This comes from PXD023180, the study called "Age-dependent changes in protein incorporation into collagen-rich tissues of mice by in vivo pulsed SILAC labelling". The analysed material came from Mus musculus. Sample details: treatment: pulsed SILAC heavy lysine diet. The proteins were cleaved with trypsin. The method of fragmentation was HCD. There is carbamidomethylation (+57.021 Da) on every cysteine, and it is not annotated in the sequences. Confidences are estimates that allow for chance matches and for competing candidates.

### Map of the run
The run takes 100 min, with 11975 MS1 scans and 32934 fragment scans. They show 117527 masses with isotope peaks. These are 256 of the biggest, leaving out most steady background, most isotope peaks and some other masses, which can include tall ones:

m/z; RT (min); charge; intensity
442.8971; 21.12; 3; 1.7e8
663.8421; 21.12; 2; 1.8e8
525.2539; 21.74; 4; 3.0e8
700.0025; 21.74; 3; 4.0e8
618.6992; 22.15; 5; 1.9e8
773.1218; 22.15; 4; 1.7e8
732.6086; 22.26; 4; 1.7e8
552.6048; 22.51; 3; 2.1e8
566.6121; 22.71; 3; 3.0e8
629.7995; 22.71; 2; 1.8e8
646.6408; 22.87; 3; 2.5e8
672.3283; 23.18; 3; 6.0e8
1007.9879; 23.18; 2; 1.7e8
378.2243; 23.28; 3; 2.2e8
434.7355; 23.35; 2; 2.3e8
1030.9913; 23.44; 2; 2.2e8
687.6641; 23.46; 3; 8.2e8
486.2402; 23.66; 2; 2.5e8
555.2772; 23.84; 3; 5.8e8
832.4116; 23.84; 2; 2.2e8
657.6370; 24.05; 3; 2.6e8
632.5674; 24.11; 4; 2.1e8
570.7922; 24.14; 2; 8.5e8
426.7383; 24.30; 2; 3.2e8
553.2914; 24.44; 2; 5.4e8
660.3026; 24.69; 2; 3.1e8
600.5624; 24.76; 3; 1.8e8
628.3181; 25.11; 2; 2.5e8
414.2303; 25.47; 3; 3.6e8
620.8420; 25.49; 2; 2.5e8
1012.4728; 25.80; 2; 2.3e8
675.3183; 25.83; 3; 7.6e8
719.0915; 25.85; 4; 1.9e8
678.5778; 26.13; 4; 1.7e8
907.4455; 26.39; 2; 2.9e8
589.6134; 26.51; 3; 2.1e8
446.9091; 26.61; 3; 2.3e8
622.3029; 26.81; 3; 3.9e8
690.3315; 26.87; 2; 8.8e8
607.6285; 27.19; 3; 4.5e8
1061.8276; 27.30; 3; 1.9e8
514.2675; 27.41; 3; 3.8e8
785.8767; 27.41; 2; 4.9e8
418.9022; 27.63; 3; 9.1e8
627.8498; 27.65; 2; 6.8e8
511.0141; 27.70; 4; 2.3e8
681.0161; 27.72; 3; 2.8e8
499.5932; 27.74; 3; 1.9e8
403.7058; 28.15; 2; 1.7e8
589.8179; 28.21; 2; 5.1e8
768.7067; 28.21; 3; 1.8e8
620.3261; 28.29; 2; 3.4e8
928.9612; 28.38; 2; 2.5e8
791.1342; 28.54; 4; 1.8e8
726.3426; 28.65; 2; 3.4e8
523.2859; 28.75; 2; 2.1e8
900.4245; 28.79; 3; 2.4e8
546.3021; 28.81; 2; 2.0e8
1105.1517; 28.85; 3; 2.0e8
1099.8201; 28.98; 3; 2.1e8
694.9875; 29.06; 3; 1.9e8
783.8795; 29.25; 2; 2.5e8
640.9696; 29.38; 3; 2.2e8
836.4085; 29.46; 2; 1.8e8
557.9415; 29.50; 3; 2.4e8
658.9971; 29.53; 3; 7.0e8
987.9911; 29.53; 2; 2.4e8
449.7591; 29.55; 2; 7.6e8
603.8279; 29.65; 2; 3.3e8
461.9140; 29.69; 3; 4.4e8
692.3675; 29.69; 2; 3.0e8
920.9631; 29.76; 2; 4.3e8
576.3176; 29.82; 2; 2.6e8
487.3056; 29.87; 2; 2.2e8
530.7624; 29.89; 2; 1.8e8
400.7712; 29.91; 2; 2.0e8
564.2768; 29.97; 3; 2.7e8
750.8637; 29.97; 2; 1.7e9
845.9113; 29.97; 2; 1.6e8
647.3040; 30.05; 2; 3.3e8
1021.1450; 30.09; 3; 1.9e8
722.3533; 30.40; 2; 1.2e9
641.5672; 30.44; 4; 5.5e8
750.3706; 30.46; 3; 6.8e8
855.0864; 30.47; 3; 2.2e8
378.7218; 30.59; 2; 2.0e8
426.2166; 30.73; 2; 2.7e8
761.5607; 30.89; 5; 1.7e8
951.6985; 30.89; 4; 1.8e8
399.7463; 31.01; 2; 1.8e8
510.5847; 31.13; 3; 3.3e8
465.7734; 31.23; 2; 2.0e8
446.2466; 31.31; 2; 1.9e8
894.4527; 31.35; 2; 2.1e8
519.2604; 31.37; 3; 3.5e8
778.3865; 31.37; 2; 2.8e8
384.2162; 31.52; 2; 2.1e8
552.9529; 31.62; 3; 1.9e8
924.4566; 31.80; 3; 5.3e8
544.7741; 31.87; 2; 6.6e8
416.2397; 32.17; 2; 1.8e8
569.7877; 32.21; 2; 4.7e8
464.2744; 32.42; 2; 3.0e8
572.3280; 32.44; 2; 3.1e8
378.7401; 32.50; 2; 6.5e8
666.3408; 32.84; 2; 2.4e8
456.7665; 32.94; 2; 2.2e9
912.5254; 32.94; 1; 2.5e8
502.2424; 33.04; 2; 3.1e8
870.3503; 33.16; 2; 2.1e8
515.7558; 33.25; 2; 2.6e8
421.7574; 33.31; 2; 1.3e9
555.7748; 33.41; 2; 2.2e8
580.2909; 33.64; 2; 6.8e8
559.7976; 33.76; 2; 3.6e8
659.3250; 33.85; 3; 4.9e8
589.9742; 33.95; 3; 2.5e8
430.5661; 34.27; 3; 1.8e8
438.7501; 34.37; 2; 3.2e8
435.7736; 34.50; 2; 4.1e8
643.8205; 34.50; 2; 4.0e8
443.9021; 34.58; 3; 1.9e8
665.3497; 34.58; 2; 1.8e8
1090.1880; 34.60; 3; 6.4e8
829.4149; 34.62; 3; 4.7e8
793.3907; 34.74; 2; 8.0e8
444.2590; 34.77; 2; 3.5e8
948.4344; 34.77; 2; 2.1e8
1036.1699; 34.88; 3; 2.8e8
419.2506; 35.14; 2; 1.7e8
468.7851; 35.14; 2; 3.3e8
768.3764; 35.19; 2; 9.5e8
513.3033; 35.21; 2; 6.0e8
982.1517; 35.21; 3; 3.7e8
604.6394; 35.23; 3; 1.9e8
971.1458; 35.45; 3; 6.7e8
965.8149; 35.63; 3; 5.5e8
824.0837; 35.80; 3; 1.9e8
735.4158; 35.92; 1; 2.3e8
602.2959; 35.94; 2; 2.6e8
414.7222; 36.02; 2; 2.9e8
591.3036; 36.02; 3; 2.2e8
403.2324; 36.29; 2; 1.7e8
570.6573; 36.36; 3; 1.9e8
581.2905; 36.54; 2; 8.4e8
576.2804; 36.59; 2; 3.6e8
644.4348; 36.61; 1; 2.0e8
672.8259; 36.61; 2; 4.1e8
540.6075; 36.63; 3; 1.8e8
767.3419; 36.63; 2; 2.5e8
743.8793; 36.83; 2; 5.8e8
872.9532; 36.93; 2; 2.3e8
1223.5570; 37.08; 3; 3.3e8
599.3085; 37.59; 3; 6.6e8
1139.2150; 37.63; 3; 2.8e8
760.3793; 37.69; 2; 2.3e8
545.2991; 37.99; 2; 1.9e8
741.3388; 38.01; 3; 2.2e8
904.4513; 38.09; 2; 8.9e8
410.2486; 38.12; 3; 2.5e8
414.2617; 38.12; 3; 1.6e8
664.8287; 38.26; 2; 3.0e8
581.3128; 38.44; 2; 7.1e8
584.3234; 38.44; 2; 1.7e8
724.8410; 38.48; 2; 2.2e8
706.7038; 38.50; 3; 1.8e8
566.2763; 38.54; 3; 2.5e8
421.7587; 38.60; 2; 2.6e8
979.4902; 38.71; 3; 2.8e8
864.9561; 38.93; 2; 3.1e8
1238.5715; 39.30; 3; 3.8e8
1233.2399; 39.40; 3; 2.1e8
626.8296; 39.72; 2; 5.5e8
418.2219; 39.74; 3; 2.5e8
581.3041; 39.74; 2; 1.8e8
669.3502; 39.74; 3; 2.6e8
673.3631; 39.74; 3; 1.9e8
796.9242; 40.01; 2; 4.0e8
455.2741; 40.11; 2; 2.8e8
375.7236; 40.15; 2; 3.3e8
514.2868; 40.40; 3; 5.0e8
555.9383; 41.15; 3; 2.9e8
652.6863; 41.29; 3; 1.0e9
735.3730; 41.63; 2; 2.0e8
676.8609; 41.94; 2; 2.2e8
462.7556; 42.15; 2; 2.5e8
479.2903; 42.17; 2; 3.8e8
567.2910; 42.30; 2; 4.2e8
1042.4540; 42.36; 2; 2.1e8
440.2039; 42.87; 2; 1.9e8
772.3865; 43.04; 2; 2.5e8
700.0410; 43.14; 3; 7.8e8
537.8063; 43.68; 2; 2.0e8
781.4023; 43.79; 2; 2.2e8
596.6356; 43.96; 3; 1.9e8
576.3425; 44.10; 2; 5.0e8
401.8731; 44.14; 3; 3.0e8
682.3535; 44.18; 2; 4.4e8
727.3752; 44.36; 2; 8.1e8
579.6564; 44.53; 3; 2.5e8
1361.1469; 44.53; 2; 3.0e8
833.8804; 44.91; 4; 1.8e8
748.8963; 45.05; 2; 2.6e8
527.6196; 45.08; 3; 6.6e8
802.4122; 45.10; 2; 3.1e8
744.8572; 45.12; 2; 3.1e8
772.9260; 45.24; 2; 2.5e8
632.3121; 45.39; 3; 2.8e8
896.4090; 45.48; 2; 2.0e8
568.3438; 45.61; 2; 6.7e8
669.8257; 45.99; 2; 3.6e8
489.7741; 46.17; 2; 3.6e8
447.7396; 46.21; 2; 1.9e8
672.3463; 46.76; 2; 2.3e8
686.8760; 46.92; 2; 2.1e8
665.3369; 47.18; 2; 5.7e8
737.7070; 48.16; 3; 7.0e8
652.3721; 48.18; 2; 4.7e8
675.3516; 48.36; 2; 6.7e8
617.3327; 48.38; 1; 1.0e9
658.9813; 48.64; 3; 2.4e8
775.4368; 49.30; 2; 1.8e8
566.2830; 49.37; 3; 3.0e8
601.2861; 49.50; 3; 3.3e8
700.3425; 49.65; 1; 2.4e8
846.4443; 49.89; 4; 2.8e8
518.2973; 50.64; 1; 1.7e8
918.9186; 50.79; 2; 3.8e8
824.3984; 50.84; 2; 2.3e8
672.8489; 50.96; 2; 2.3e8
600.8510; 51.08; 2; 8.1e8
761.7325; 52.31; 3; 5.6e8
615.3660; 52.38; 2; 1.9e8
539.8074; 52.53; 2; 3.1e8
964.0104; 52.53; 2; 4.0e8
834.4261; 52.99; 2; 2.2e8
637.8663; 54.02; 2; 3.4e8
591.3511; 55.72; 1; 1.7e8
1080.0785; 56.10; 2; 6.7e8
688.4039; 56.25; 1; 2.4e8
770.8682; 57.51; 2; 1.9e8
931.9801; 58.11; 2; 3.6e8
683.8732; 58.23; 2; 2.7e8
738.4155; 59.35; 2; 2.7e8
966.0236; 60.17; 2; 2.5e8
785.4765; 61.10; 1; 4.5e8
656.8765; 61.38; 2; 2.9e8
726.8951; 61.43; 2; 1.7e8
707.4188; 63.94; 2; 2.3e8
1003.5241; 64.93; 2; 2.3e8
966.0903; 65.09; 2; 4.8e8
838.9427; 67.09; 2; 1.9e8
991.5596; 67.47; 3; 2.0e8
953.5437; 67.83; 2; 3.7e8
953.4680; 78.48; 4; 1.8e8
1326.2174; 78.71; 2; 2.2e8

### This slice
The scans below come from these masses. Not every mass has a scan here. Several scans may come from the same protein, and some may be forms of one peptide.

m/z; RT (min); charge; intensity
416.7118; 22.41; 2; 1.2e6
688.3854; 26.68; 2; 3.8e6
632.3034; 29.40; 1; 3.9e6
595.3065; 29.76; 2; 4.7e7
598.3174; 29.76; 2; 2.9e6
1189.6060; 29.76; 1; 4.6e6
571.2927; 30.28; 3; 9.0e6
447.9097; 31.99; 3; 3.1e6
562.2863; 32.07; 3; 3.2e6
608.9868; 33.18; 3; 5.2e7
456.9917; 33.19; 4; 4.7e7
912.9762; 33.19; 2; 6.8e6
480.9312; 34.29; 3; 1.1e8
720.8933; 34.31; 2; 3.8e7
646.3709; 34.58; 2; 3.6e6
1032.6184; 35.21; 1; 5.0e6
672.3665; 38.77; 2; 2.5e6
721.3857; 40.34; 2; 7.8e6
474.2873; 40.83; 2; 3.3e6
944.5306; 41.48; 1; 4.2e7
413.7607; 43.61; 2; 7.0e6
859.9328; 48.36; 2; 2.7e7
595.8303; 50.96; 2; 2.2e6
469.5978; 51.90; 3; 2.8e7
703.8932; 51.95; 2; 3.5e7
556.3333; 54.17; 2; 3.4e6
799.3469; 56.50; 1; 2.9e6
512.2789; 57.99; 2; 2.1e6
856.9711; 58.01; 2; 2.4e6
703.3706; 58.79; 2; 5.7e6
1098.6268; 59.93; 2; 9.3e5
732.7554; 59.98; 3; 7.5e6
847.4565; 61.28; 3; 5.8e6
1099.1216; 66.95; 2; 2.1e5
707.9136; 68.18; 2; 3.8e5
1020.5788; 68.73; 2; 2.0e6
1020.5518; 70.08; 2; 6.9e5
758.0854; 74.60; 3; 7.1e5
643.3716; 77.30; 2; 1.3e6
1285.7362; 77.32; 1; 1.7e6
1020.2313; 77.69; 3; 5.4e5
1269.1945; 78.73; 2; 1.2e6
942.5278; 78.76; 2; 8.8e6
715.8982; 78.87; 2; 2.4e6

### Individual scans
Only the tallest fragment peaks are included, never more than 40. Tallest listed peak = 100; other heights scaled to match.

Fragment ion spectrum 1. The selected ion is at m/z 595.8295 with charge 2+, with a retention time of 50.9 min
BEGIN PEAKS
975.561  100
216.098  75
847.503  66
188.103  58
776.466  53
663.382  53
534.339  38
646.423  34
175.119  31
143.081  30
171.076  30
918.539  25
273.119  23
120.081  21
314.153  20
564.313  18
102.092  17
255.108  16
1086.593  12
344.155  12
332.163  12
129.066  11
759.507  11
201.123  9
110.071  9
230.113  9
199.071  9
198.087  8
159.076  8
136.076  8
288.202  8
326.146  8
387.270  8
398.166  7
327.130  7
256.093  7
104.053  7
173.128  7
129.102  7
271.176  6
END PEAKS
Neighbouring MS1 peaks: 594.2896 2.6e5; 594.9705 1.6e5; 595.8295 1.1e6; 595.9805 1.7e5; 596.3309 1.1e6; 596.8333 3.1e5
Peak labels:
175.12: y1
288.20: y2
387.27: y3
534.34: y4
663.38: y5
776.47: y6
847.50: y7
918.54: y8
975.56: y9
216.10: b2
273.12: b3
344.16: b4
271.18: y2-NH3
198.09: b2-H2O
199.07: b2-NH3
255.11: b3-H2O
256.09: b3-NH3
326.15: b4-H2O
327.13: b4-NH3
398.17: b5-NH3
188.10: a2
129.07: internal GA
143.08: internal AA
159.08: internal TG
230.11: internal TGA
120.08: Imm-F
ID: NTGAALEFVLR (99%)

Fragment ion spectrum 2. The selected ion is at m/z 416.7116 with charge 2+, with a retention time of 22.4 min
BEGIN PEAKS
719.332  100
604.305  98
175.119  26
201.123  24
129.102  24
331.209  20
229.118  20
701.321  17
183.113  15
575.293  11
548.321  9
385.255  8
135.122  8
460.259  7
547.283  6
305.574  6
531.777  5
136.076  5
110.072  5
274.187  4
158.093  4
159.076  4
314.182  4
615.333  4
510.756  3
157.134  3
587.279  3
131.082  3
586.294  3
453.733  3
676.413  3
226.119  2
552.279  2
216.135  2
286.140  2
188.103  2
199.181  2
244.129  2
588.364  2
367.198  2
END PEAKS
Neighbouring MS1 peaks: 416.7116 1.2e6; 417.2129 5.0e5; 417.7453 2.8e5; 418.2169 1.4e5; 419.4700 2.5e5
Peak labels:
175.12: y1
274.19: y2
331.21: y3
547.28: y5
604.31: y6
719.33: y7
229.12: b2
286.14: b3
158.09: y1-NH3
314.18: y3-NH3
586.29: y6-H2O
587.28: y6-NH3
701.32: y7-H2O
201.12: a2
ID: IDGSEGVR (99%)

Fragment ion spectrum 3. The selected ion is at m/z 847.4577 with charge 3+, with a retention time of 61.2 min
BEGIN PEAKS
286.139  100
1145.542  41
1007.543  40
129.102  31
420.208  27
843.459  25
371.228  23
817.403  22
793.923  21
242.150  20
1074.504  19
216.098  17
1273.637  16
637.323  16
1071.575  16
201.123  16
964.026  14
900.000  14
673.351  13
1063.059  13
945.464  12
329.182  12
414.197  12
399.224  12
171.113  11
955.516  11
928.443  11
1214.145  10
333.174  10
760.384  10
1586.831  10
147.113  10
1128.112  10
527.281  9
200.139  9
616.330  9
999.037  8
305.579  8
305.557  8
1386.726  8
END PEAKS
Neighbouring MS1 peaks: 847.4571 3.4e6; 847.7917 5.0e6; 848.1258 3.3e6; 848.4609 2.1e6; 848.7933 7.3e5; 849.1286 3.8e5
Peak labels:
147.11: y1
333.17: y3
420.21: y4
616.33: y6
673.35: y7
760.38: y8
817.40: y9
945.46: y10
1074.50: y11
1145.54: y12
1273.64: y13
637.32: y13²⁺
1386.73: y14
1586.83: y16
793.92: y16²⁺
843.46: y17²⁺
900.00: y18²⁺
964.03: y19²⁺
1007.54: y20²⁺
1071.58: y21²⁺
1128.11: y22²⁺
1214.15: y24²⁺
171.11: b2
286.14: b3
399.22: b4
527.28: b5
129.10: y1-H2O
928.44: y10-NH3
955.52: y19-NH3²⁺
999.04: y20-NH3²⁺
1063.06: y21-NH3²⁺
371.23: a4
200.14: internal KA
201.12: internal SL
216.10: internal QS
242.15: internal LQ
329.18: internal LQS
414.20: internal GDLQ
ID: IGDLQSQIVSLLKAEQGSGPVSGEK (99%)

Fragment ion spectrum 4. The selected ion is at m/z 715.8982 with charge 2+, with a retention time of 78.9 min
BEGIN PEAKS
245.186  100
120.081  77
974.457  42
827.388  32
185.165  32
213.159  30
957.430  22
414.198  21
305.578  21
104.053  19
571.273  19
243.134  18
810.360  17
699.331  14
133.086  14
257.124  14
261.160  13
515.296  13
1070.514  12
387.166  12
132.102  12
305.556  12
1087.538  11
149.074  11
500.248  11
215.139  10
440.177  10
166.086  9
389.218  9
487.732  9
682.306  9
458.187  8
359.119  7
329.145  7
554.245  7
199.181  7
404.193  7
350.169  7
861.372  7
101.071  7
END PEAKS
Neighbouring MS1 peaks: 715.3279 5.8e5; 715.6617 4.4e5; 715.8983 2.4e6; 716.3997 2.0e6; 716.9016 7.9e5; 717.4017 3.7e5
Peak labels:
132.10: y1
245.19: y2
243.13: b2
571.27: b5
699.33: b6
827.39: b7
974.46: b8
1087.54: b9
554.25: b5-NH3
682.31: b6-NH3
810.36: b7-NH3
957.43: b8-NH3
1070.51: b9-NH3
215.14: a2
185.17: internal LV-CO
213.16: internal LV
257.12: internal QQ
261.16: internal FL
329.15: internal DNV
359.12: internal EDN
389.22: internal QFL
404.19: internal QQF
458.19: internal EDNV
101.07: Imm-Q
120.08: Imm-F
ID: IEDNVQQFLVLL (99%)

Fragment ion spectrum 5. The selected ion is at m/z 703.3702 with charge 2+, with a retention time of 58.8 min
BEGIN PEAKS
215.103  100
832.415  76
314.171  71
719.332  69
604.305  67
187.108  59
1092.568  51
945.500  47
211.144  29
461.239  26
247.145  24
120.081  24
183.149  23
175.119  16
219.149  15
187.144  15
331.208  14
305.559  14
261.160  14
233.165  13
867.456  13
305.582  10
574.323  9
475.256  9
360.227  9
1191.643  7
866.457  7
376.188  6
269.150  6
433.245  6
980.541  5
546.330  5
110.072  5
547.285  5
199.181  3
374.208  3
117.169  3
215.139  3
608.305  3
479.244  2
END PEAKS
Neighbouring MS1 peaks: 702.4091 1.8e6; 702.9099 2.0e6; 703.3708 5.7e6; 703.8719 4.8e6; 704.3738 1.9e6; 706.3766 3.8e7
Compared with scan 2, the neutral mass is about 573.32 Da heavier. Shared peaks include scan 2's y1, y3, y5, y6 and y7.
Peak labels:
175.12: y1
331.21: y3
547.29: y5
604.31: y6
719.33: y7
832.42: y8
945.50: y9
1092.57: y10
1191.64: y11
215.10: b2
314.17: b3
461.24: b4
574.32: b5
187.11: a2
433.25: a4
546.33: a5
219.15: internal VF-CO
233.17: internal FL-CO
247.15: internal VF
261.16: internal FL
360.23: internal VFL
120.08: Imm-F
ID: DVVFLIDGSEGVR (99%)

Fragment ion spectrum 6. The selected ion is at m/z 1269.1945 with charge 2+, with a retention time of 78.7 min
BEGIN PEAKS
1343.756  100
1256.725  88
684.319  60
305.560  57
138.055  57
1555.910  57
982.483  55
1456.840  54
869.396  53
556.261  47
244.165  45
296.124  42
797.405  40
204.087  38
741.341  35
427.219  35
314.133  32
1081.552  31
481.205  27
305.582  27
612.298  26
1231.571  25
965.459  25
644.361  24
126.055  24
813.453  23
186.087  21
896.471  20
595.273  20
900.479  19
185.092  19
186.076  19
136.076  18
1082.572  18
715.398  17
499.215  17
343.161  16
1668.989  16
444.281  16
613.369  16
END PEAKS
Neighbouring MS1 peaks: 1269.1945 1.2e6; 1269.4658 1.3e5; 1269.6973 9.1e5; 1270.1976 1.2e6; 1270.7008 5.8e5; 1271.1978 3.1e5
Peak labels:
244.17: y2
444.28: y4
644.36: y6
715.40: y7
1256.73: y12
1343.76: y13
1456.84: y14
1555.91: y15
1668.99: y16
186.09: b2
499.22: b5
612.30: b6
741.34: b7
869.40: b8
982.48: b9
1081.55: b10
481.21: b5-H2O
595.27: b6-NH3
965.46: b9-NH3
185.09: internal PS
296.12: internal PSE-H2O
314.13: internal PSE
427.22: internal PSEL
556.26: internal PSELE
613.37: internal PAFILA
684.32: internal PSELEQ
ID: ANPSELEQIVLSPAFILAAESLPK (99%)

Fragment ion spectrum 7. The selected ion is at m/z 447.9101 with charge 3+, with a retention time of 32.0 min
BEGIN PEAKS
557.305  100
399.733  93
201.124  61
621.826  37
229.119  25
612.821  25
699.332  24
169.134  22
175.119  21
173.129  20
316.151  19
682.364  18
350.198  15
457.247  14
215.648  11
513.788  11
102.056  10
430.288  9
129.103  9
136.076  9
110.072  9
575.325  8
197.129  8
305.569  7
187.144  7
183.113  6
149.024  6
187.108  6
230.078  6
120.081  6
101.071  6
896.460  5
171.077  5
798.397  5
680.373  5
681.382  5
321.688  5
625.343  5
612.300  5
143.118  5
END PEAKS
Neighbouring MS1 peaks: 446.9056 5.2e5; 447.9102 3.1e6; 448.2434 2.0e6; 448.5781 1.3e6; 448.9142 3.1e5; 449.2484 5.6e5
Peak labels:
175.12: y1
430.29: y3
215.65: y3²⁺
321.69: y5²⁺
350.20: y6²⁺
399.73: y7²⁺
457.25: y8²⁺
513.79: y9²⁺
557.31: y10²⁺
621.83: y11²⁺
229.12: b2
316.15: b3
625.34: y5-NH3
681.38: y6-H2O
682.36: y6-NH3
896.46: y8-NH3
612.82: y11-H2O²⁺
201.12: a2
102.06: Imm-E
ID: VESLDVGPDRVR (99%)

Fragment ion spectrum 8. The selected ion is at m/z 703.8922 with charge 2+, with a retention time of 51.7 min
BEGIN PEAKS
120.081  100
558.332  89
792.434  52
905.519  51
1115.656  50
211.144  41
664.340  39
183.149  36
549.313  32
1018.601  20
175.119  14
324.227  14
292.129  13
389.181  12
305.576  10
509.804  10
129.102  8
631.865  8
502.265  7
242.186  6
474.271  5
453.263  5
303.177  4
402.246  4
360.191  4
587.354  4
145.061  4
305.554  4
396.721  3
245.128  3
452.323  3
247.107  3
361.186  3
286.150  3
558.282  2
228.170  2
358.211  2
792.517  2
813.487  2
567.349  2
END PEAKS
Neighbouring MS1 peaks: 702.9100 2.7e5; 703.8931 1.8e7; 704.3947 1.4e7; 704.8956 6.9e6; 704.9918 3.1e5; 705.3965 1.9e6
Peak labels:
175.12: y1
303.18: y2
402.25: y3
549.31: y4
664.34: y5
792.43: y6
396.72: y6²⁺
905.52: y7
453.26: y7²⁺
1018.60: y8
509.80: y8²⁺
1115.66: y9
558.33: y9²⁺
631.87: y10²⁺
145.06: b2
292.13: b3
389.18: b4
502.27: b5
286.15: y2-NH3
361.19: a4
474.27: a5
183.15: internal PL-CO
211.14: internal PL
242.19: internal LK
245.13: internal FP
324.23: internal PLL
358.21: internal FPL
452.32: internal PLLK
567.35: internal PLLKD
120.08: Imm-F
ID: SGFPLLKDFVQR (99%)

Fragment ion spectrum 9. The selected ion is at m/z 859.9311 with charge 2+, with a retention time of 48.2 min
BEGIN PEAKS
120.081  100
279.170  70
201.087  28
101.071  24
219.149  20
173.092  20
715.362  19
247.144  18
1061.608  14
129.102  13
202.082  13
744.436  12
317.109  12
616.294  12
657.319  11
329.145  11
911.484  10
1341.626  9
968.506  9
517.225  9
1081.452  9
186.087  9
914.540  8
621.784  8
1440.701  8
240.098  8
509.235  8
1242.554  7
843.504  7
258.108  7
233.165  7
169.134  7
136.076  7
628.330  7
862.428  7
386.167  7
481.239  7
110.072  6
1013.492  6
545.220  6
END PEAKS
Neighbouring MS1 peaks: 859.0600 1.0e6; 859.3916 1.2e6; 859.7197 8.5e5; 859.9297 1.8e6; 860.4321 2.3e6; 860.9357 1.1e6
Peak labels:
279.17: y2
201.09: b2
329.15: b3
386.17: b4
1242.55: b13
621.78: b13²⁺
1341.63: b14
1440.70: b15
173.09: a2
186.09: internal QG
202.08: internal GSG
219.15: internal VF-CO
240.10: internal EQ-H2O
247.14: internal VF
258.11: internal EQ
101.07: Imm-Q
120.08: Imm-F
ID: AEQGSGPVSGEKDVVFL (80%)

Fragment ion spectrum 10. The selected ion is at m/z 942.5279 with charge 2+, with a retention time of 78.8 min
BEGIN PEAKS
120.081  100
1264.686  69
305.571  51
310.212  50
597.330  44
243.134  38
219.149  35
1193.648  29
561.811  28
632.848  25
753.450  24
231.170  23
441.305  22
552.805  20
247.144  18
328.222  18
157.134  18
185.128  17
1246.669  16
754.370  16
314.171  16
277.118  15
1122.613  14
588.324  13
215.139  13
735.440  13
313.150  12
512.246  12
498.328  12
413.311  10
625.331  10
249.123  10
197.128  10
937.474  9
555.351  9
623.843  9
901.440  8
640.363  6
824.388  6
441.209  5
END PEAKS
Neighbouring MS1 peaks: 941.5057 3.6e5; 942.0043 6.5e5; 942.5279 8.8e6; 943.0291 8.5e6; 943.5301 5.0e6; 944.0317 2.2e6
Peak labels:
231.17: y2
215.14: b2
328.22: b3
441.31: b4
498.33: b5
555.35: b6
753.45: b8
1122.61: b12
1193.65: b13
1264.69: b14
197.13: b2-H2O
310.21: b3-H2O
735.44: b8-H2O
1246.67: b14-H2O
413.31: a4
157.13: internal AL-CO
185.13: internal AL
219.15: internal FV-CO
243.13: internal LE
247.14: internal FV
249.12: internal EF-CO
277.12: internal EF
313.15: internal TPN
314.17: internal ALE
441.21: internal PNTGA
512.25: internal PNTGAA
120.08: Imm-F
ID: LTLLGGPTPNTGAALEFVL (99%)

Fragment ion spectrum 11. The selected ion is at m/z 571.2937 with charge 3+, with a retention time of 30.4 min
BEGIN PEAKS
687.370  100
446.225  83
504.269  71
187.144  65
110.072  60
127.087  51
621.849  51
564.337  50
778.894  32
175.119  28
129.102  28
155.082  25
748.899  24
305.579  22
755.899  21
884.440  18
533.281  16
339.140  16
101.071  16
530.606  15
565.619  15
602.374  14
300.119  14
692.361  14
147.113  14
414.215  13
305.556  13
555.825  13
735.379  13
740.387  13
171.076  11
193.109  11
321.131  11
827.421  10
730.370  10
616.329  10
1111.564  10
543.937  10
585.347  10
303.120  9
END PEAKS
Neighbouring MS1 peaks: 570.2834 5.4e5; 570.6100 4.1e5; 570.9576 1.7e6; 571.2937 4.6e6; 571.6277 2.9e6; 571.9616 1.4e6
Peak labels:
175.12: y1
602.37: y5
564.34: y10²⁺
621.85: y11²⁺
687.37: y12²⁺
755.90: y13²⁺
504.27: y13³⁺
533.28: y14³⁺
339.14: b3
585.35: y5-NH3
555.83: y10-NH3²⁺
321.13: b3-H2O
565.62: parent-NH3³⁺
101.07: Imm-Q
110.07: Imm-H
ID: NSHMDQQGVISAIRR (90%)

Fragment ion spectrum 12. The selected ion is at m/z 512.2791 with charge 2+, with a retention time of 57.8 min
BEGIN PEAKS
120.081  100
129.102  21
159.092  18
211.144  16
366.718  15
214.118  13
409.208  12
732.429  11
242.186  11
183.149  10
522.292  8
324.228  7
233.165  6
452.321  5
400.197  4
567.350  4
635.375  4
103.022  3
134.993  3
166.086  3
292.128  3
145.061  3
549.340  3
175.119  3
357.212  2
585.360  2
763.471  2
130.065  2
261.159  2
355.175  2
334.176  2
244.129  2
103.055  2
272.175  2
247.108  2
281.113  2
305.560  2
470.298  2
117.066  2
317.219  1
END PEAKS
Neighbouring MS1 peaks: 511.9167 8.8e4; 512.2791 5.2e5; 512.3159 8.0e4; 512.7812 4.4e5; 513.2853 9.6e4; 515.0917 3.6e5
Against scan 8, the neutral mass is about 383.23 Da lighter. Recurring here: that scan's b2 and b3. Moved by the same mass: scan 8's y4 to 166.09 (y1 here), y5 to 281.11 (y2 here), y6 to 409.21 (y3 here), y7 to 522.29 (y4 here), y8 to 635.38 (y5 here).
Peak labels:
166.09: y1
281.11: y2
409.21: y3
522.29: y4
635.38: y5
732.43: y6
366.72: y6²⁺
145.06: b2
292.13: b3
117.07: a2
183.15: internal PL-CO
211.14: internal PL
242.19: internal LK
244.13: internal KD
324.23: internal PLL
357.21: internal LKD
452.32: internal PLLK
470.30: internal LLKD
567.35: internal PLLKD
120.08: Imm-F
ID: SGFPLLKDF (99%)

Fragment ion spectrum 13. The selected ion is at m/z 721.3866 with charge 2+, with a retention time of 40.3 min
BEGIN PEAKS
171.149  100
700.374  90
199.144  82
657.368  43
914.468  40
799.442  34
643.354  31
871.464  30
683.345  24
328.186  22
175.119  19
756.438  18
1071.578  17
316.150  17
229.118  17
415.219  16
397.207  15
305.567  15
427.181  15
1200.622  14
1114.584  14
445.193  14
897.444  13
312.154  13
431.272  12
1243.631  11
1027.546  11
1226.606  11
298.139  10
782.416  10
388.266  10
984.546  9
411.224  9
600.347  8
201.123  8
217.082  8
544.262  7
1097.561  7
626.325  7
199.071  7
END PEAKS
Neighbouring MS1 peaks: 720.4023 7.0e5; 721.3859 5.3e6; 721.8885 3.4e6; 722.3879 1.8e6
Peak labels:
175.12: y1
431.27: y3
643.35: y5
700.37: y6
799.44: y7
914.47: y8
1027.55: y9
1114.58: y10
1243.63: y11
199.14: b2
328.19: b3
415.22: b4
626.33: y5-NH3
683.35: y6-NH3
782.42: y7-NH3
897.44: y8-NH3
1097.56: y10-NH3
1226.61: y11-NH3
397.21: b4-H2O
171.15: a2
199.07: internal ES-H2O
201.12: internal SL
217.08: internal ES
229.12: internal VE
298.14: internal VES-H2O
316.15: internal VES
445.19: internal ESLD
ID: VVESLDVGPDR[Deamidated]VR (85%)

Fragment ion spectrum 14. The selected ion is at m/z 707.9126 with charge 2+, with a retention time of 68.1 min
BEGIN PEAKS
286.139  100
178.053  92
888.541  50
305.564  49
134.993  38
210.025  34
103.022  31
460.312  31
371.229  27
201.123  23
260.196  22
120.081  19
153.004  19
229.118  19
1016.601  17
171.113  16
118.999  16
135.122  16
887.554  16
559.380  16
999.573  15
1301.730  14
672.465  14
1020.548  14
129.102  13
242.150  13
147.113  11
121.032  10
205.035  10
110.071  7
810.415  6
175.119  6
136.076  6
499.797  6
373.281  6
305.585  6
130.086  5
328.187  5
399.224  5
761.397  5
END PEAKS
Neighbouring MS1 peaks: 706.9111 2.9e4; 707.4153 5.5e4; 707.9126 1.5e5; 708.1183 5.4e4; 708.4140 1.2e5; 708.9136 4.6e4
Compared with scan 3, the neutral mass is about 1125.54 Da lighter. The peaks in common include scan 3's b2, b3, b4 and y1.
Peak labels:
147.11: y1
260.20: y2
373.28: y3
460.31: y4
559.38: y5
672.47: y6
888.54: y8
1016.60: y9
1301.73: y12
171.11: b2
286.14: b3
399.22: b4
129.10: y1-H2O
130.09: y1-NH3
999.57: y9-NH3
499.80: y9-H2O²⁺
371.23: a4
ID: IGDLQSQ[Deamidated]IVSLLK (95%)

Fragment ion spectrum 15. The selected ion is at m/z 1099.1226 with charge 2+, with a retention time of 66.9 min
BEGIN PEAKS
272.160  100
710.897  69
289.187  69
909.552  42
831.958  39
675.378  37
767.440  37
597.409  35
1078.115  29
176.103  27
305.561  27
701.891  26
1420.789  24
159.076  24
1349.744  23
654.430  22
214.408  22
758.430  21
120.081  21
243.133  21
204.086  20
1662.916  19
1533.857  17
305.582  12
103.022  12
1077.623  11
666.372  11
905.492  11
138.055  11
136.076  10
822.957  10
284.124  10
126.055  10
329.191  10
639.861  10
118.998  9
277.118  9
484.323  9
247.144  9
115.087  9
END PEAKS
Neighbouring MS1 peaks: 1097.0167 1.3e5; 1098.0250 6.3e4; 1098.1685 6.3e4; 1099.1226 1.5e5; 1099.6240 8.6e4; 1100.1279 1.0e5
Peak labels:
176.10: y1
289.19: y2
484.32: b4
597.41: b5
654.43: b6
909.55: b9
639.86: b13²⁺
1349.74: b14
675.38: b14²⁺
1420.79: b15
710.90: b15²⁺
767.44: b16²⁺
1662.92: b17
831.96: b17²⁺
905.49: b18²⁺
159.08: y1-NH3
272.16: y2-NH3
666.37: b14-H2O²⁺
701.89: b15-H2O²⁺
758.43: b16-H2O²⁺
822.96: b17-H2O²⁺
243.13: internal LE
247.14: internal FV
277.12: internal EF
120.08: Imm-F
ID: RLTLLGGPTPNTGAALEFVLR[Deamidated] (90%)

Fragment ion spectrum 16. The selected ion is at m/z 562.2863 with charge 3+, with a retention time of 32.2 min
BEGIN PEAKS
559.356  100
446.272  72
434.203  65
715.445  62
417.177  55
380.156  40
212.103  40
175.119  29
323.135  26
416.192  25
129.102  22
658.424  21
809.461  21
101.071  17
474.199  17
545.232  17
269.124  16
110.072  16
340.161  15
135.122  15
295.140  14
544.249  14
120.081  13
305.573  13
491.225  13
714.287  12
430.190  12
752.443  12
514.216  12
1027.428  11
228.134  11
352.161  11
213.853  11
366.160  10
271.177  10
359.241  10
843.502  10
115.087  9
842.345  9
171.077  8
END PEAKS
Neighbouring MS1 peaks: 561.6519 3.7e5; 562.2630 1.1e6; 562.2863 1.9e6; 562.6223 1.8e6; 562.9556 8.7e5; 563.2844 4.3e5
Peak labels:
175.12: y1
359.24: y3
446.27: y4
559.36: y5
658.42: y6
715.45: y7
843.50: y8
228.13: b2
714.29: b6
842.35: b7
1027.43: b9
514.22: b9²⁺
271.18: y2-NH3
101.07: Imm-Q
110.07: Imm-H
ID: LNSHM[Oxidation]DQQGVISAIR (95%)

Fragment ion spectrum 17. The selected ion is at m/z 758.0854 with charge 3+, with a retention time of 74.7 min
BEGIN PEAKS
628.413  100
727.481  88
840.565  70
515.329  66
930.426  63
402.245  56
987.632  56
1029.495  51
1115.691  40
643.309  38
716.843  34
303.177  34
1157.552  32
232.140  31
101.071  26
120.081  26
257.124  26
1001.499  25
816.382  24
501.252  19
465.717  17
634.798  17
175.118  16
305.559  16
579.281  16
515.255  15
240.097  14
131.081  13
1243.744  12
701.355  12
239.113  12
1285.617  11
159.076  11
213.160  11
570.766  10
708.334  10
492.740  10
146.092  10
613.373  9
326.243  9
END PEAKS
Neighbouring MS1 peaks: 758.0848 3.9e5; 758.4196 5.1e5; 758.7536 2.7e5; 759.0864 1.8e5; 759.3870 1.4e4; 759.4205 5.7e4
Peak labels:
175.12: y1
232.14: y2
303.18: y3
402.25: y4
515.33: y5
628.41: y6
727.48: y7
840.57: y8
987.63: y9
1115.69: y10
1243.74: y11
159.08: b2
701.36: b7
816.38: b8
930.43: b9
465.72: b9²⁺
1029.50: b10
515.26: b10²⁺
1157.55: b11
579.28: b11²⁺
1285.62: b12
643.31: b12²⁺
716.84: b13²⁺
570.77: b11-NH3²⁺
634.80: b12-NH3²⁺
708.33: b13-NH3²⁺
131.08: a2
1001.50: a10
213.16: internal LV
257.12: internal QQ
326.24: internal LVL
101.07: Imm-Q
120.08: Imm-F
ID: SAGSRIEDNVQQFLVLLVAGR (99%)

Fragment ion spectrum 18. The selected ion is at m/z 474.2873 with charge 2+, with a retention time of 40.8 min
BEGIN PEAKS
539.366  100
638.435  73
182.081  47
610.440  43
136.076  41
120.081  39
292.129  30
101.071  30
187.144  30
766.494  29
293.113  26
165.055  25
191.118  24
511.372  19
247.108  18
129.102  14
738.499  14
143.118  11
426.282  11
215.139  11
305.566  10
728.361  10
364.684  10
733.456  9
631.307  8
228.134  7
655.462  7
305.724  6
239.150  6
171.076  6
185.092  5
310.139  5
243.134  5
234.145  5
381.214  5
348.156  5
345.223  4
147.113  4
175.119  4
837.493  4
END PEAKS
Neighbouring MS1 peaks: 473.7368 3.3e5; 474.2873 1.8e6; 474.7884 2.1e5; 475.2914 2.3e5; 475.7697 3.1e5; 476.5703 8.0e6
Peak labels:
182.08: y1
310.14: y2
426.28: b4
539.37: b5
638.44: b6
766.49: b7
292.13: y2-H2O
293.11: y2-NH3
239.15: b2-NH3
511.37: a5
610.44: a6
738.50: a7
228.13: internal VQ
101.07: Imm-Q
136.08: Imm-Y
ID: VRVALVQY (98%)

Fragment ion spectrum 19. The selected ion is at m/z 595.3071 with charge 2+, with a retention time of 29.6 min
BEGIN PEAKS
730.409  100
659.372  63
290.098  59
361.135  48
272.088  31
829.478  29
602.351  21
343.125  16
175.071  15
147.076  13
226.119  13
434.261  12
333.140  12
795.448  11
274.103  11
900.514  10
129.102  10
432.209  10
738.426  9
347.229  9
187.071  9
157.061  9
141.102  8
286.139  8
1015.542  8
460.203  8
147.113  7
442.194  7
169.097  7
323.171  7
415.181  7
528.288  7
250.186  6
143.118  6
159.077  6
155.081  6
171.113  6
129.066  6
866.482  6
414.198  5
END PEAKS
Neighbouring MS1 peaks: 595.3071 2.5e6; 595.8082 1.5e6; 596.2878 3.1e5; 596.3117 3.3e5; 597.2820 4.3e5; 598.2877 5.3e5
Peak labels:
147.11: y1
347.23: y3
434.26: y4
602.35: y6
659.37: y7
730.41: y8
829.48: y9
900.51: y10
1015.54: y11
175.07: b2
290.10: b3
361.14: b4
460.20: b5
129.10: y1-H2O
157.06: b2-H2O
272.09: b3-H2O
343.13: b4-H2O
442.19: b5-H2O
147.08: a2
333.14: a4
432.21: a5
129.07: internal AG
141.10: internal PA-CO
143.12: internal AV-CO
155.08: internal GP
159.08: internal AS
169.10: internal PA
171.11: internal AV
187.07: internal DA
226.12: internal AGP
274.10: internal SDA
286.14: internal DAV
ID: SSDAVAGPASSLK (99%)

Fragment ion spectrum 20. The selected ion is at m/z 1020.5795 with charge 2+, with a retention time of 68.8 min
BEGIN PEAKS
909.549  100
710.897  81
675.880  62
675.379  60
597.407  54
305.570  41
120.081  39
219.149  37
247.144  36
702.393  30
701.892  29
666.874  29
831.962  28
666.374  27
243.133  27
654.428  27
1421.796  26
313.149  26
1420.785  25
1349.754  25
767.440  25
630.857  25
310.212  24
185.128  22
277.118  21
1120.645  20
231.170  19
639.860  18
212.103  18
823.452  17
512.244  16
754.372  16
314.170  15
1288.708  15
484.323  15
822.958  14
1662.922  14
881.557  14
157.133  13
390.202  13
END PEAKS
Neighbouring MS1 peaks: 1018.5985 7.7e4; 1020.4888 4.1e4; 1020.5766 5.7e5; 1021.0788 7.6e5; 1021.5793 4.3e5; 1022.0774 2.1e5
Against scan 10, the neutral mass is about 156.10 Da heavier. The peaks in common include that scan's y2. Shifted by that mass: that scan's b3 to 484.32 (b4 here), b4 to 597.41 (b5 here), b5 to 654.43 (b6 here), b8 to 909.55 (b9 here), b13 to 1349.75 (b14 here).
Peak labels:
231.17: y2
484.32: b4
597.41: b5
654.43: b6
909.55: b9
1120.65: b11
639.86: b13²⁺
1349.75: b14
675.38: b14²⁺
1420.79: b15
710.90: b15²⁺
767.44: b16²⁺
1662.92: b17
831.96: b17²⁺
630.86: b13-H2O²⁺
666.37: b14-H2O²⁺
701.89: b15-H2O²⁺
822.96: b17-H2O²⁺
823.45: b17-NH3²⁺
881.56: a9
157.13: internal AL-CO
185.13: internal AL
212.10: internal PN
219.15: internal FV-CO
243.13: internal LE
247.14: internal FV
277.12: internal EF
313.15: internal TPN
314.17: internal ALE
390.20: internal LEF
512.24: internal PNTGAA
120.08: Imm-F
666.87: b14-H2O²⁺ M+1
675.88: b14²⁺ M+1
702.39: b15-H2O²⁺ M+1
1421.80: b15 M+1
ID: RLTLLGGPTPNTGAALEFVL (99%)

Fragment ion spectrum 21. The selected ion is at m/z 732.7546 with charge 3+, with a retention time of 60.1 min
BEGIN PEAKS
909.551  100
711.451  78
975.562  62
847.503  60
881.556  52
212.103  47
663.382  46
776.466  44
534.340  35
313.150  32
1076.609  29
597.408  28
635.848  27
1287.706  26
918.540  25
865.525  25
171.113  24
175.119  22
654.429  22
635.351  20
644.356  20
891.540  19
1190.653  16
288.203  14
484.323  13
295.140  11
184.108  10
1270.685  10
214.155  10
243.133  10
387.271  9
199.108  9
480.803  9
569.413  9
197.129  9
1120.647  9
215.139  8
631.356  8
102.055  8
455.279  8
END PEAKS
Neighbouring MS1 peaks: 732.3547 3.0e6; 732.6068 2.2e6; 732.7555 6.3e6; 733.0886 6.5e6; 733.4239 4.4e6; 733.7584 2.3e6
Compared with scan 15, this peptide measures about 0.99 Da lighter. Shared peaks include that scan's b4, b5, b6 and b9. Shifted by that mass: that scan's y1 to 175.12, y2 to 288.20.
Peak labels:
175.12: y1
288.20: y2
387.27: y3
534.34: y4
663.38: y5
776.47: y6
847.50: y7
918.54: y8
975.56: y9
1076.61: y10
1190.65: y11
1287.71: y12
644.36: y12²⁺
484.32: b4
597.41: b5
654.43: b6
711.45: b7
909.55: b9
455.28: b9²⁺
1120.65: b11
1270.69: y12-NH3
635.35: y12-H2O²⁺
635.85: y12-NH3²⁺
891.54: b9-H2O
569.41: a5
881.56: a9
171.11: internal LG
184.11: internal PN-CO
197.13: internal LT-H2O
199.11: internal PT
212.10: internal PN
215.14: internal LT
243.13: internal LE
295.14: internal TPN-H2O
313.15: internal TPN
102.06: Imm-E
ID: RLTLLGGPTPNTGAALEFVLR (99%)

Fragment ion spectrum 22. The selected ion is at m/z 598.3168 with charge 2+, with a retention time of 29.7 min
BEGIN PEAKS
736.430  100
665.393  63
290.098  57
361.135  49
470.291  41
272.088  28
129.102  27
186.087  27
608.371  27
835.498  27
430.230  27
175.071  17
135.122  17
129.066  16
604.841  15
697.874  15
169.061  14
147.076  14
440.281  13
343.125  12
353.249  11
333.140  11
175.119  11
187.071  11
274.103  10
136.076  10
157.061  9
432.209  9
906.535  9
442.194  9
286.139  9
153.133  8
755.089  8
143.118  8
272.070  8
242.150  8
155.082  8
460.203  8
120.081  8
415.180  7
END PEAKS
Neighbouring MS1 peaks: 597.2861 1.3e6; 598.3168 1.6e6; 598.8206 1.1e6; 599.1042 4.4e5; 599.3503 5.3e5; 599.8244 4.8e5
Against scan 19, the neutral mass is about 6.02 Da heavier. The peaks in common include scan 19's b2, b3, b4 and b5. Shifted by that mass: scan 19's y1 to 153.13, y3 to 353.25, y4 to 440.28, y6 to 608.37, y7 to 665.39.
Peak labels:
153.13: y1
353.25: y3
440.28: y4
608.37: y6
665.39: y7
736.43: y8
835.50: y9
906.54: y10
175.07: b2
290.10: b3
361.14: b4
460.20: b5
135.12: y1-H2O
157.06: b2-H2O
272.09: b3-H2O
343.13: b4-H2O
442.19: b5-H2O
147.08: a2
333.14: a4
432.21: a5
129.07: internal AG
155.08: internal GP
187.07: internal DA
242.15: internal AVA
274.10: internal SDA
286.14: internal DAV
ID: SSDAVAGPASSLK[Label:13C(6)] (99%)

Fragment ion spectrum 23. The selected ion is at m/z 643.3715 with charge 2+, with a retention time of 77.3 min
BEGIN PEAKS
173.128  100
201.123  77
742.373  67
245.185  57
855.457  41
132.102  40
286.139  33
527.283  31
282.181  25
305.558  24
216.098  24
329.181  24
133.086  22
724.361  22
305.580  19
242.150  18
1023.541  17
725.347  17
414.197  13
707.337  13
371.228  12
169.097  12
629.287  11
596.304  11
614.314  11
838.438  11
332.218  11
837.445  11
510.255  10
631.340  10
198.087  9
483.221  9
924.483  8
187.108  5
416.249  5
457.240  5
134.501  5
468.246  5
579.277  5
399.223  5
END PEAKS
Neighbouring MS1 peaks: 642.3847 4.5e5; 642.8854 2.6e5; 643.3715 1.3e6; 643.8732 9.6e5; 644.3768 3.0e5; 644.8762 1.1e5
Against scan 3, the neutral mass is about 1254.62 Da lighter. Recurring here: scan 3's b3, b4 and b5. Moved by the same mass: scan 3's y14 to 132.10 (y1 here), y16 to 332.22 (y3 here).
Peak labels:
132.10: y1
245.19: y2
332.22: y3
286.14: b3
399.22: b4
527.28: b5
614.31: b6
742.37: b7
855.46: b8
510.26: b5-NH3
596.30: b6-H2O
724.36: b7-H2O
725.35: b7-NH3
837.45: b8-H2O
838.44: b8-NH3
1023.54: b10-H2O
371.23: a4
169.10: internal VS-H2O
173.13: internal SL-CO
187.11: internal VS
198.09: internal QS-H2O
201.12: internal SL
216.10: internal QS
242.15: internal LQ
329.18: internal LQS
414.20: internal GDLQ
457.24: internal LQSQ
ID: IGDLQSQIVSLL (99%)

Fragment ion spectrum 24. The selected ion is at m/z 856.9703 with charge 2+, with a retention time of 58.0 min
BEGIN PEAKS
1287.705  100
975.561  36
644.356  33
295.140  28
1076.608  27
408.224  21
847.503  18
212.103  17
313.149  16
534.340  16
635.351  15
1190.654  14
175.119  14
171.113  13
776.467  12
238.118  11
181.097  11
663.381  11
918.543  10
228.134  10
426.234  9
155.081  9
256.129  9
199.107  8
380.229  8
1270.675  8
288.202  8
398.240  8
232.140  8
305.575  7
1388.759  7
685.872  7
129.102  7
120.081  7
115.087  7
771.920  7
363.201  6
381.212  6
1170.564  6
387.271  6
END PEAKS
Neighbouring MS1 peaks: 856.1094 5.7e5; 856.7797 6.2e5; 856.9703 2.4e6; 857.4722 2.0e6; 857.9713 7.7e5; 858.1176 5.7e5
Relative to scan 21, the neutral mass is about 483.32 Da lighter. The peaks in common include scan 21's y6, y7, y8, y9, y10, y11, y12 and y12²⁺. Moved by the same mass: that scan's b6 to 171.11 (b2 here), b7 to 228.13 (b3 here), b9 to 426.23 (b5 here).
Peak labels:
175.12: y1
288.20: y2
387.27: y3
534.34: y4
663.38: y5
776.47: y6
847.50: y7
918.54: y8
975.56: y9
1076.61: y10
1190.65: y11
1287.71: y12
644.36: y12²⁺
1388.76: y13
771.92: y15²⁺
171.11: b2
228.13: b3
426.23: b5
1270.68: y12-NH3
635.35: y12-H2O²⁺
685.87: y13-H2O²⁺
408.22: b5-H2O
398.24: a5
155.08: internal GP
181.10: internal PT-H2O
199.11: internal PT
212.10: internal PN
238.12: internal GPT-H2O
256.13: internal GPT
295.14: internal TPN-H2O
313.15: internal TPN
120.08: Imm-F
ID: LGGPTPNTGAALEFVLR (99%)

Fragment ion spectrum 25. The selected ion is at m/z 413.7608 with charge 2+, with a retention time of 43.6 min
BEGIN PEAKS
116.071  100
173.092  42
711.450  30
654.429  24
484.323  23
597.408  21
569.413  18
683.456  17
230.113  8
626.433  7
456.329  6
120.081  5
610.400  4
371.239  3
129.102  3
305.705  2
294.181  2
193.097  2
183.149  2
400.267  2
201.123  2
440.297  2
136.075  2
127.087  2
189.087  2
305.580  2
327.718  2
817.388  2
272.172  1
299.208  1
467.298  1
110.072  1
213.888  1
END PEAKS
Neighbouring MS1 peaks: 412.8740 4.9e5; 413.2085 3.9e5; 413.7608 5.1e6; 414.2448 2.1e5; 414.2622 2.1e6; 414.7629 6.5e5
Relative to scan 20, this peptide measures about 1213.64 Da lighter. Shared peaks include scan 20's b4, b5 and b6.
Peak labels:
116.07: y1
173.09: y2
230.11: y3
371.24: b3
484.32: b4
597.41: b5
299.21: b5²⁺
654.43: b6
327.72: b6²⁺
711.45: b7
467.30: b4-NH3
456.33: a4
569.41: a5
626.43: a6
683.46: a7
ID: RLTLLGGP (98%)

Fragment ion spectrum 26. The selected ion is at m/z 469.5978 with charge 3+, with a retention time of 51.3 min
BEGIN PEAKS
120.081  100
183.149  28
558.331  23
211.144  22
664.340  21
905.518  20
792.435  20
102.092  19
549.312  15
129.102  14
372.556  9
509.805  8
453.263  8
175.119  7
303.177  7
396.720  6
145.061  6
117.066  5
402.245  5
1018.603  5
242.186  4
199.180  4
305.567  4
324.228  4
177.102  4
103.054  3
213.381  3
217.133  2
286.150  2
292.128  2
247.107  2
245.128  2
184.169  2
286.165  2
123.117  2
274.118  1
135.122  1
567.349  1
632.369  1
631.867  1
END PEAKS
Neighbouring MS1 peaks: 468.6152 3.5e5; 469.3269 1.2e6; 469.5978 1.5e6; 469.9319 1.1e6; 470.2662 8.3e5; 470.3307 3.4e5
Same neutral mass as scan 8, in a different charge state and at about the same time. The peaks in common include scan 8's y6, y6²⁺, y7, y7²⁺, y8, y8²⁺, y9²⁺ and y10²⁺.
Peak labels:
175.12: y1
303.18: y2
402.25: y3
549.31: y4
664.34: y5
792.44: y6
396.72: y6²⁺
905.52: y7
453.26: y7²⁺
1018.60: y8
509.81: y8²⁺
558.33: y9²⁺
372.56: y9³⁺
631.87: y10²⁺
145.06: b2
292.13: b3
286.15: y2-NH3
274.12: b3-H2O
117.07: a2
183.15: internal PL-CO
211.14: internal PL
217.13: internal FP-CO
242.19: internal LK
245.13: internal FP
324.23: internal PLL
567.35: internal PLLKD
120.08: Imm-F
632.37: y10²⁺ M+1
ID: SGFPLLKDFVQR (99%)

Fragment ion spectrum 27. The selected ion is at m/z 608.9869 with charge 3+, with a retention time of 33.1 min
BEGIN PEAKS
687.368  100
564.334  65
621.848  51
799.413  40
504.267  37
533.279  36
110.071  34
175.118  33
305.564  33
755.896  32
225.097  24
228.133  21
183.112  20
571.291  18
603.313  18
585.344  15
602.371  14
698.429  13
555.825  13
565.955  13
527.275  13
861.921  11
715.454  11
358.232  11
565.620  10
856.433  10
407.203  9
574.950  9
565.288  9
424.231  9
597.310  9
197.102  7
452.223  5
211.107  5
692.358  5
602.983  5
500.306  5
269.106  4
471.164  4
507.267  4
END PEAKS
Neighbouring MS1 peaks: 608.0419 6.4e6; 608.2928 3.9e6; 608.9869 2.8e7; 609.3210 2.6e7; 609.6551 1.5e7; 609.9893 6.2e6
Relative to scan 11, the neutral mass is about 113.08 Da heavier. Shared peaks include scan 11's y1, y5, y10²⁺, y11²⁺, y12²⁺, y13²⁺, y13³⁺ and y14³⁺. Shifted by that mass: scan 11's b3 to 452.22 (b4 here).
Peak labels:
175.12: y1
602.37: y5
715.45: y6
358.23: y6²⁺
500.31: y9²⁺
564.33: y10²⁺
621.85: y11²⁺
687.37: y12²⁺
755.90: y13²⁺
504.27: y13³⁺
799.41: y14²⁺
533.28: y14³⁺
856.43: y15²⁺
571.29: y15³⁺
228.13: b2
452.22: b4
585.34: y5-NH3
698.43: y6-NH3
555.83: y10-NH3²⁺
211.11: b2-NH3
424.23: a4
602.98: parent-H2O³⁺
603.31: parent-NH3³⁺
197.10: internal SH-CO
225.10: internal SH
269.11: internal HM
471.16: internal SHMD
110.07: Imm-H
ID: LNSHMDQQGVISAIRR (99%)

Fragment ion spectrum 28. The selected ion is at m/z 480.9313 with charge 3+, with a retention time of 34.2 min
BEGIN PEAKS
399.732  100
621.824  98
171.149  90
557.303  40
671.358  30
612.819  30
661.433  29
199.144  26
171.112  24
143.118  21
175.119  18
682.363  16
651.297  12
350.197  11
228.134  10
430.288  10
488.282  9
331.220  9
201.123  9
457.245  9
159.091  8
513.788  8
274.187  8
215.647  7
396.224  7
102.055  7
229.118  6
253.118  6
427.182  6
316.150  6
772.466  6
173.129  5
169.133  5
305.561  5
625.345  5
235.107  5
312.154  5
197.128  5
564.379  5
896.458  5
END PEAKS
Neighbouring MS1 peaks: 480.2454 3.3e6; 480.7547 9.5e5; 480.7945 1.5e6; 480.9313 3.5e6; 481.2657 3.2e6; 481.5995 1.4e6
Relative to scan 13, this peptide measures about 0.99 Da lighter. Shared peaks include that scan's b2 and y1. Moved by the same mass: that scan's y3 to 430.29.
Peak labels:
175.12: y1
274.19: y2
430.29: y3
215.65: y3²⁺
350.20: y6²⁺
399.73: y7²⁺
457.25: y8²⁺
513.79: y9²⁺
557.30: y10²⁺
621.82: y11²⁺
671.36: y12²⁺
199.14: b2
625.35: y5-NH3
682.36: y6-NH3
612.82: y11-H2O²⁺
171.15: a2
173.13: internal SL-CO
201.12: internal SL
229.12: internal VE
316.15: internal VES
102.06: Imm-E
ID: VVESLDVGPDRVR (99%)

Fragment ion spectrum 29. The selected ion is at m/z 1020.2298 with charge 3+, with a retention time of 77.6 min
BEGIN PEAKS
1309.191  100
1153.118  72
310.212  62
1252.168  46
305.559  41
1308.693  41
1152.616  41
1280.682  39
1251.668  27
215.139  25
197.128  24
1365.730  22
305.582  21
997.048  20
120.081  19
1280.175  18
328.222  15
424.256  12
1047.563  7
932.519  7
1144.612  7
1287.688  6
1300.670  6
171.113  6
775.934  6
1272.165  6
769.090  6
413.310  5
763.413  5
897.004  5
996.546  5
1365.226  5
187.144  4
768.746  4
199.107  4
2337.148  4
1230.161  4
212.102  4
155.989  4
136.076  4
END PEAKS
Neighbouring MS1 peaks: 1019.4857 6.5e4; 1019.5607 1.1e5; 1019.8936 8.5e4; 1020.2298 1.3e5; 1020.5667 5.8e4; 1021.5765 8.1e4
Peak labels:
775.93: y14²⁺
897.00: y16²⁺
932.52: y17²⁺
996.55: y19²⁺
1152.62: y22²⁺
1251.67: y24²⁺
1280.18: y25²⁺
1308.69: y26²⁺
1365.23: y27²⁺
215.14: b2
328.22: b3
1287.69: y12-NH3
197.13: b2-H2O
310.21: b3-H2O
187.14: a2
171.11: internal LG
199.11: internal PT
212.10: internal PN
120.08: Imm-F
997.05: y19²⁺ M+1
1153.12: y22²⁺ M+1
1252.17: y24²⁺ M+1
1280.68: y25²⁺ M+1
1309.19: y26²⁺ M+1
1365.73: y27²⁺ M+1
ID: LTLLGGPTPNTGAALEFVLRNILTSSTGSR isolated at M+2 (90%)

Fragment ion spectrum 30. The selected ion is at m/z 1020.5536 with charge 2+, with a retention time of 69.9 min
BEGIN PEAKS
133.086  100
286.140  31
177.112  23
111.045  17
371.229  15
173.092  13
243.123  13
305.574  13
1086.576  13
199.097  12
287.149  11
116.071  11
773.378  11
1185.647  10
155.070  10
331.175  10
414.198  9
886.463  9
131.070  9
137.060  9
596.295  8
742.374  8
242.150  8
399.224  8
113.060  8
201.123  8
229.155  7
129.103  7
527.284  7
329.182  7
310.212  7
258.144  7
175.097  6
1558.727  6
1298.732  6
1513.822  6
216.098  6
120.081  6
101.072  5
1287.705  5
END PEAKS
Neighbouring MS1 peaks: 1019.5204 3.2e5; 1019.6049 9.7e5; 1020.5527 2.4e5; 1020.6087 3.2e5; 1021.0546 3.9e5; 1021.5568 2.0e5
Relative to scan 3, this peptide measures about 500.26 Da lighter. Shared peaks include that scan's b3, b4 and b5. Moved by the same mass: scan 3's y6 to 116.07 (y1 here), y7 to 173.09 (y2 here), y13 to 773.38 (y8 here), y14 to 886.46 (y9 here), y16 to 1086.58 (y11 here).
Peak labels:
116.07: y1
173.09: y2
773.38: y8
886.46: y9
1086.58: y11
1185.65: y12
1298.73: y13
1513.82: y15
286.14: b3
399.22: b4
527.28: b5
742.37: b7
258.14: a3
371.23: a4
329.18: internal LQS
414.20: internal GDLQ
101.07: Imm-Q
ID: IGDLQSQIVSLLKAEQGSGP (99%)

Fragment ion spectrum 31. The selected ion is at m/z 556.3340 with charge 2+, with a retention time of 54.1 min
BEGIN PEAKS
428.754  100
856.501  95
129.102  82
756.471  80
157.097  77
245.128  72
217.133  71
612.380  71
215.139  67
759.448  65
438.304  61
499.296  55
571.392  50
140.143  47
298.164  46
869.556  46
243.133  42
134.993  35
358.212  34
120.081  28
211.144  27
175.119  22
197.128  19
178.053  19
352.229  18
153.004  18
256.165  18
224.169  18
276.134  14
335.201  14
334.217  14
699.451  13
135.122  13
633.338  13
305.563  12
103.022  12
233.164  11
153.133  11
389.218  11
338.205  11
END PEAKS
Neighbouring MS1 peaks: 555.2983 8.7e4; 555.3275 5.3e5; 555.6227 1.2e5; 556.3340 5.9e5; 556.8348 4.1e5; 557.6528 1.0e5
Peak labels:
153.13: y1
224.17: y2
352.23: y3
499.30: y4
612.38: y5
759.45: y6
856.50: y7
428.75: y7²⁺
157.10: b2
256.17: b3
135.12: y1-H2O
334.22: y3-H2O
335.20: y3-NH3
129.10: a2
197.13: internal VP
217.13: internal PF-CO
245.13: internal PF
276.13: internal FQ
358.21: internal PFI
389.22: internal IFQ
633.34: internal PFIFQ
120.08: Imm-F
ID: GVVPFIFQAK[Label:13C(6)] (99%)

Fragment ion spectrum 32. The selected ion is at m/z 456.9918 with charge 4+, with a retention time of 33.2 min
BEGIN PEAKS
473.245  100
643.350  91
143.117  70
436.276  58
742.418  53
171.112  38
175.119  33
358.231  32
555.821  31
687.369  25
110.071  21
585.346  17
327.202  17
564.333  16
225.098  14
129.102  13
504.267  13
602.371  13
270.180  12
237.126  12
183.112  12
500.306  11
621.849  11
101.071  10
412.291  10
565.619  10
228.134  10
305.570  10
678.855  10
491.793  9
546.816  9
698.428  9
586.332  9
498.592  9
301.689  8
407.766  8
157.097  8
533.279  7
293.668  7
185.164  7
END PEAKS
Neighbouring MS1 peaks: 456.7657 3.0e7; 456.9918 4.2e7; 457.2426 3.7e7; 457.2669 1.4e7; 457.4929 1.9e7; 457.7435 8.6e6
Same neutral mass as scan 27, at another charge and at about the same time. Shared peaks include that scan's y5, y6²⁺, y9²⁺, y10²⁺, y11²⁺, y12²⁺, y13³⁺ and y14³⁺.
Peak labels:
175.12: y1
602.37: y5
301.69: y5²⁺
358.23: y6²⁺
407.77: y7²⁺
436.28: y8²⁺
500.31: y9²⁺
564.33: y10²⁺
621.85: y11²⁺
687.37: y12²⁺
504.27: y13³⁺
533.28: y14³⁺
228.13: b2
585.35: y5-NH3
698.43: y6-NH3
491.79: y9-NH3²⁺
555.82: y10-NH3²⁺
678.86: y12-NH3²⁺
270.18: internal GVI
101.07: Imm-Q
110.07: Imm-H
ID: LNSHMDQQGVISAIRR (99%)

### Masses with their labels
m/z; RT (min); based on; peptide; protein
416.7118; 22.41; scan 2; IDGSEGVR; Col6a3
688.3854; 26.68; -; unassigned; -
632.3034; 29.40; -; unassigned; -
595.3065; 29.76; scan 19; SSDAVAGPASSLK; Col6a3
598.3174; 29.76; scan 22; SSDAVAGPASSLK[Label:13C(6)]; Col6a3
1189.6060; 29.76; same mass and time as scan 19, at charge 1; SSDAVAGPASSLK; Col6a3
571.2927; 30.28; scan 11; NSHMDQQGVISAIRR; Col6a3
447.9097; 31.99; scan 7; VESLDVGPDRVR; Col6a3
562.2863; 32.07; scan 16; LNSHM[Oxidation]DQQGVISAIR; Col6a3
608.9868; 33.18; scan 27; LNSHMDQQGVISAIRR; Col6a3
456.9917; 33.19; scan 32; LNSHMDQQGVISAIRR; Col6a3
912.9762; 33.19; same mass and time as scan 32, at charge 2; LNSHMDQQGVISAIRR; Col6a3
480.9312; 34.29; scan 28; VVESLDVGPDRVR; Col6a3
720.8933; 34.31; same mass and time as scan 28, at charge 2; VVESLDVGPDRVR; Col6a3
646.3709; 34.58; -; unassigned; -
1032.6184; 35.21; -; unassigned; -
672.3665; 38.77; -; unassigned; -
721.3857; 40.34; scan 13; VVESLDVGPDR[Deamidated]VR; Col6a3
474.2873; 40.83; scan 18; VRVALVQY; Col6a3
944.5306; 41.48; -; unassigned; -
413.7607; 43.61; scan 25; RLTLLGGP; Col6a3
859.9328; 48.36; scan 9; AEQGSGPVSGEKDVVFL (uncertain); Col6a3, if the peptide is right
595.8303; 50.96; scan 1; NTGAALEFVLR; Col6a3
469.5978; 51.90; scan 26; SGFPLLKDFVQR; Col6a3
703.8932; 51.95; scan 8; SGFPLLKDFVQR; Col6a3
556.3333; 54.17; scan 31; GVVPFIFQAK[Label:13C(6)]; Col6a3
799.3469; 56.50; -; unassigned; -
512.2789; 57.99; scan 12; SGFPLLKDF; Col6a3
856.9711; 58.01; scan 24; LGGPTPNTGAALEFVLR; Col6a3
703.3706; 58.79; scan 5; DVVFLIDGSEGVR; Col6a3
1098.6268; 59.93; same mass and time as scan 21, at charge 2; RLTLLGGPTPNTGAALEFVLR; Col6a3
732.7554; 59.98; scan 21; RLTLLGGPTPNTGAALEFVLR; Col6a3
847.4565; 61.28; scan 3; IGDLQSQIVSLLKAEQGSGPVSGEK; Col6a3
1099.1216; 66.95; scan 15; RLTLLGGPTPNTGAALEFVLR[Deamidated]; Col6a3
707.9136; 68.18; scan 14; IGDLQSQ[Deamidated]IVSLLK; Col6a3
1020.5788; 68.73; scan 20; RLTLLGGPTPNTGAALEFVL; Col6a3
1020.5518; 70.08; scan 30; IGDLQSQIVSLLKAEQGSGP; Col6a3
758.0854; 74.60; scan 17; SAGSRIEDNVQQFLVLLVAGR; Col6a3
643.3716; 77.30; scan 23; IGDLQSQIVSLL; Col6a3
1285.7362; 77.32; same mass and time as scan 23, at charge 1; IGDLQSQIVSLL; Col6a3
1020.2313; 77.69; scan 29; LTLLGGPTPNTGAALEFVLRNILTSSTGSR isolated at M+2; Col6a3
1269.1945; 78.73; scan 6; ANPSELEQIVLSPAFILAAESLPK; Col6a3
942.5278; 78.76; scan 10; LTLLGGPTPNTGAALEFVL; Col6a3
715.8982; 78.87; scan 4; IEDNVQQFLVLL; Col6a3

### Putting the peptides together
- Scans 1, 2, 3, 4, 5, 6, 7, 8, 10, 11, 12, 13, 14, 15, 16, 17, 18, 19, 20, 21, 22, 23, 24, 25, 26, 27, 28, 29, 30, 31 and 32: 26 peptides of Collagen alpha-3(VI) chain (Col6a3, E9PWQ3). These scans cover residues 930-963, 966-975, 977-1069 and 1079-1124 of its 3284 residues. Scan 9 may belong here too.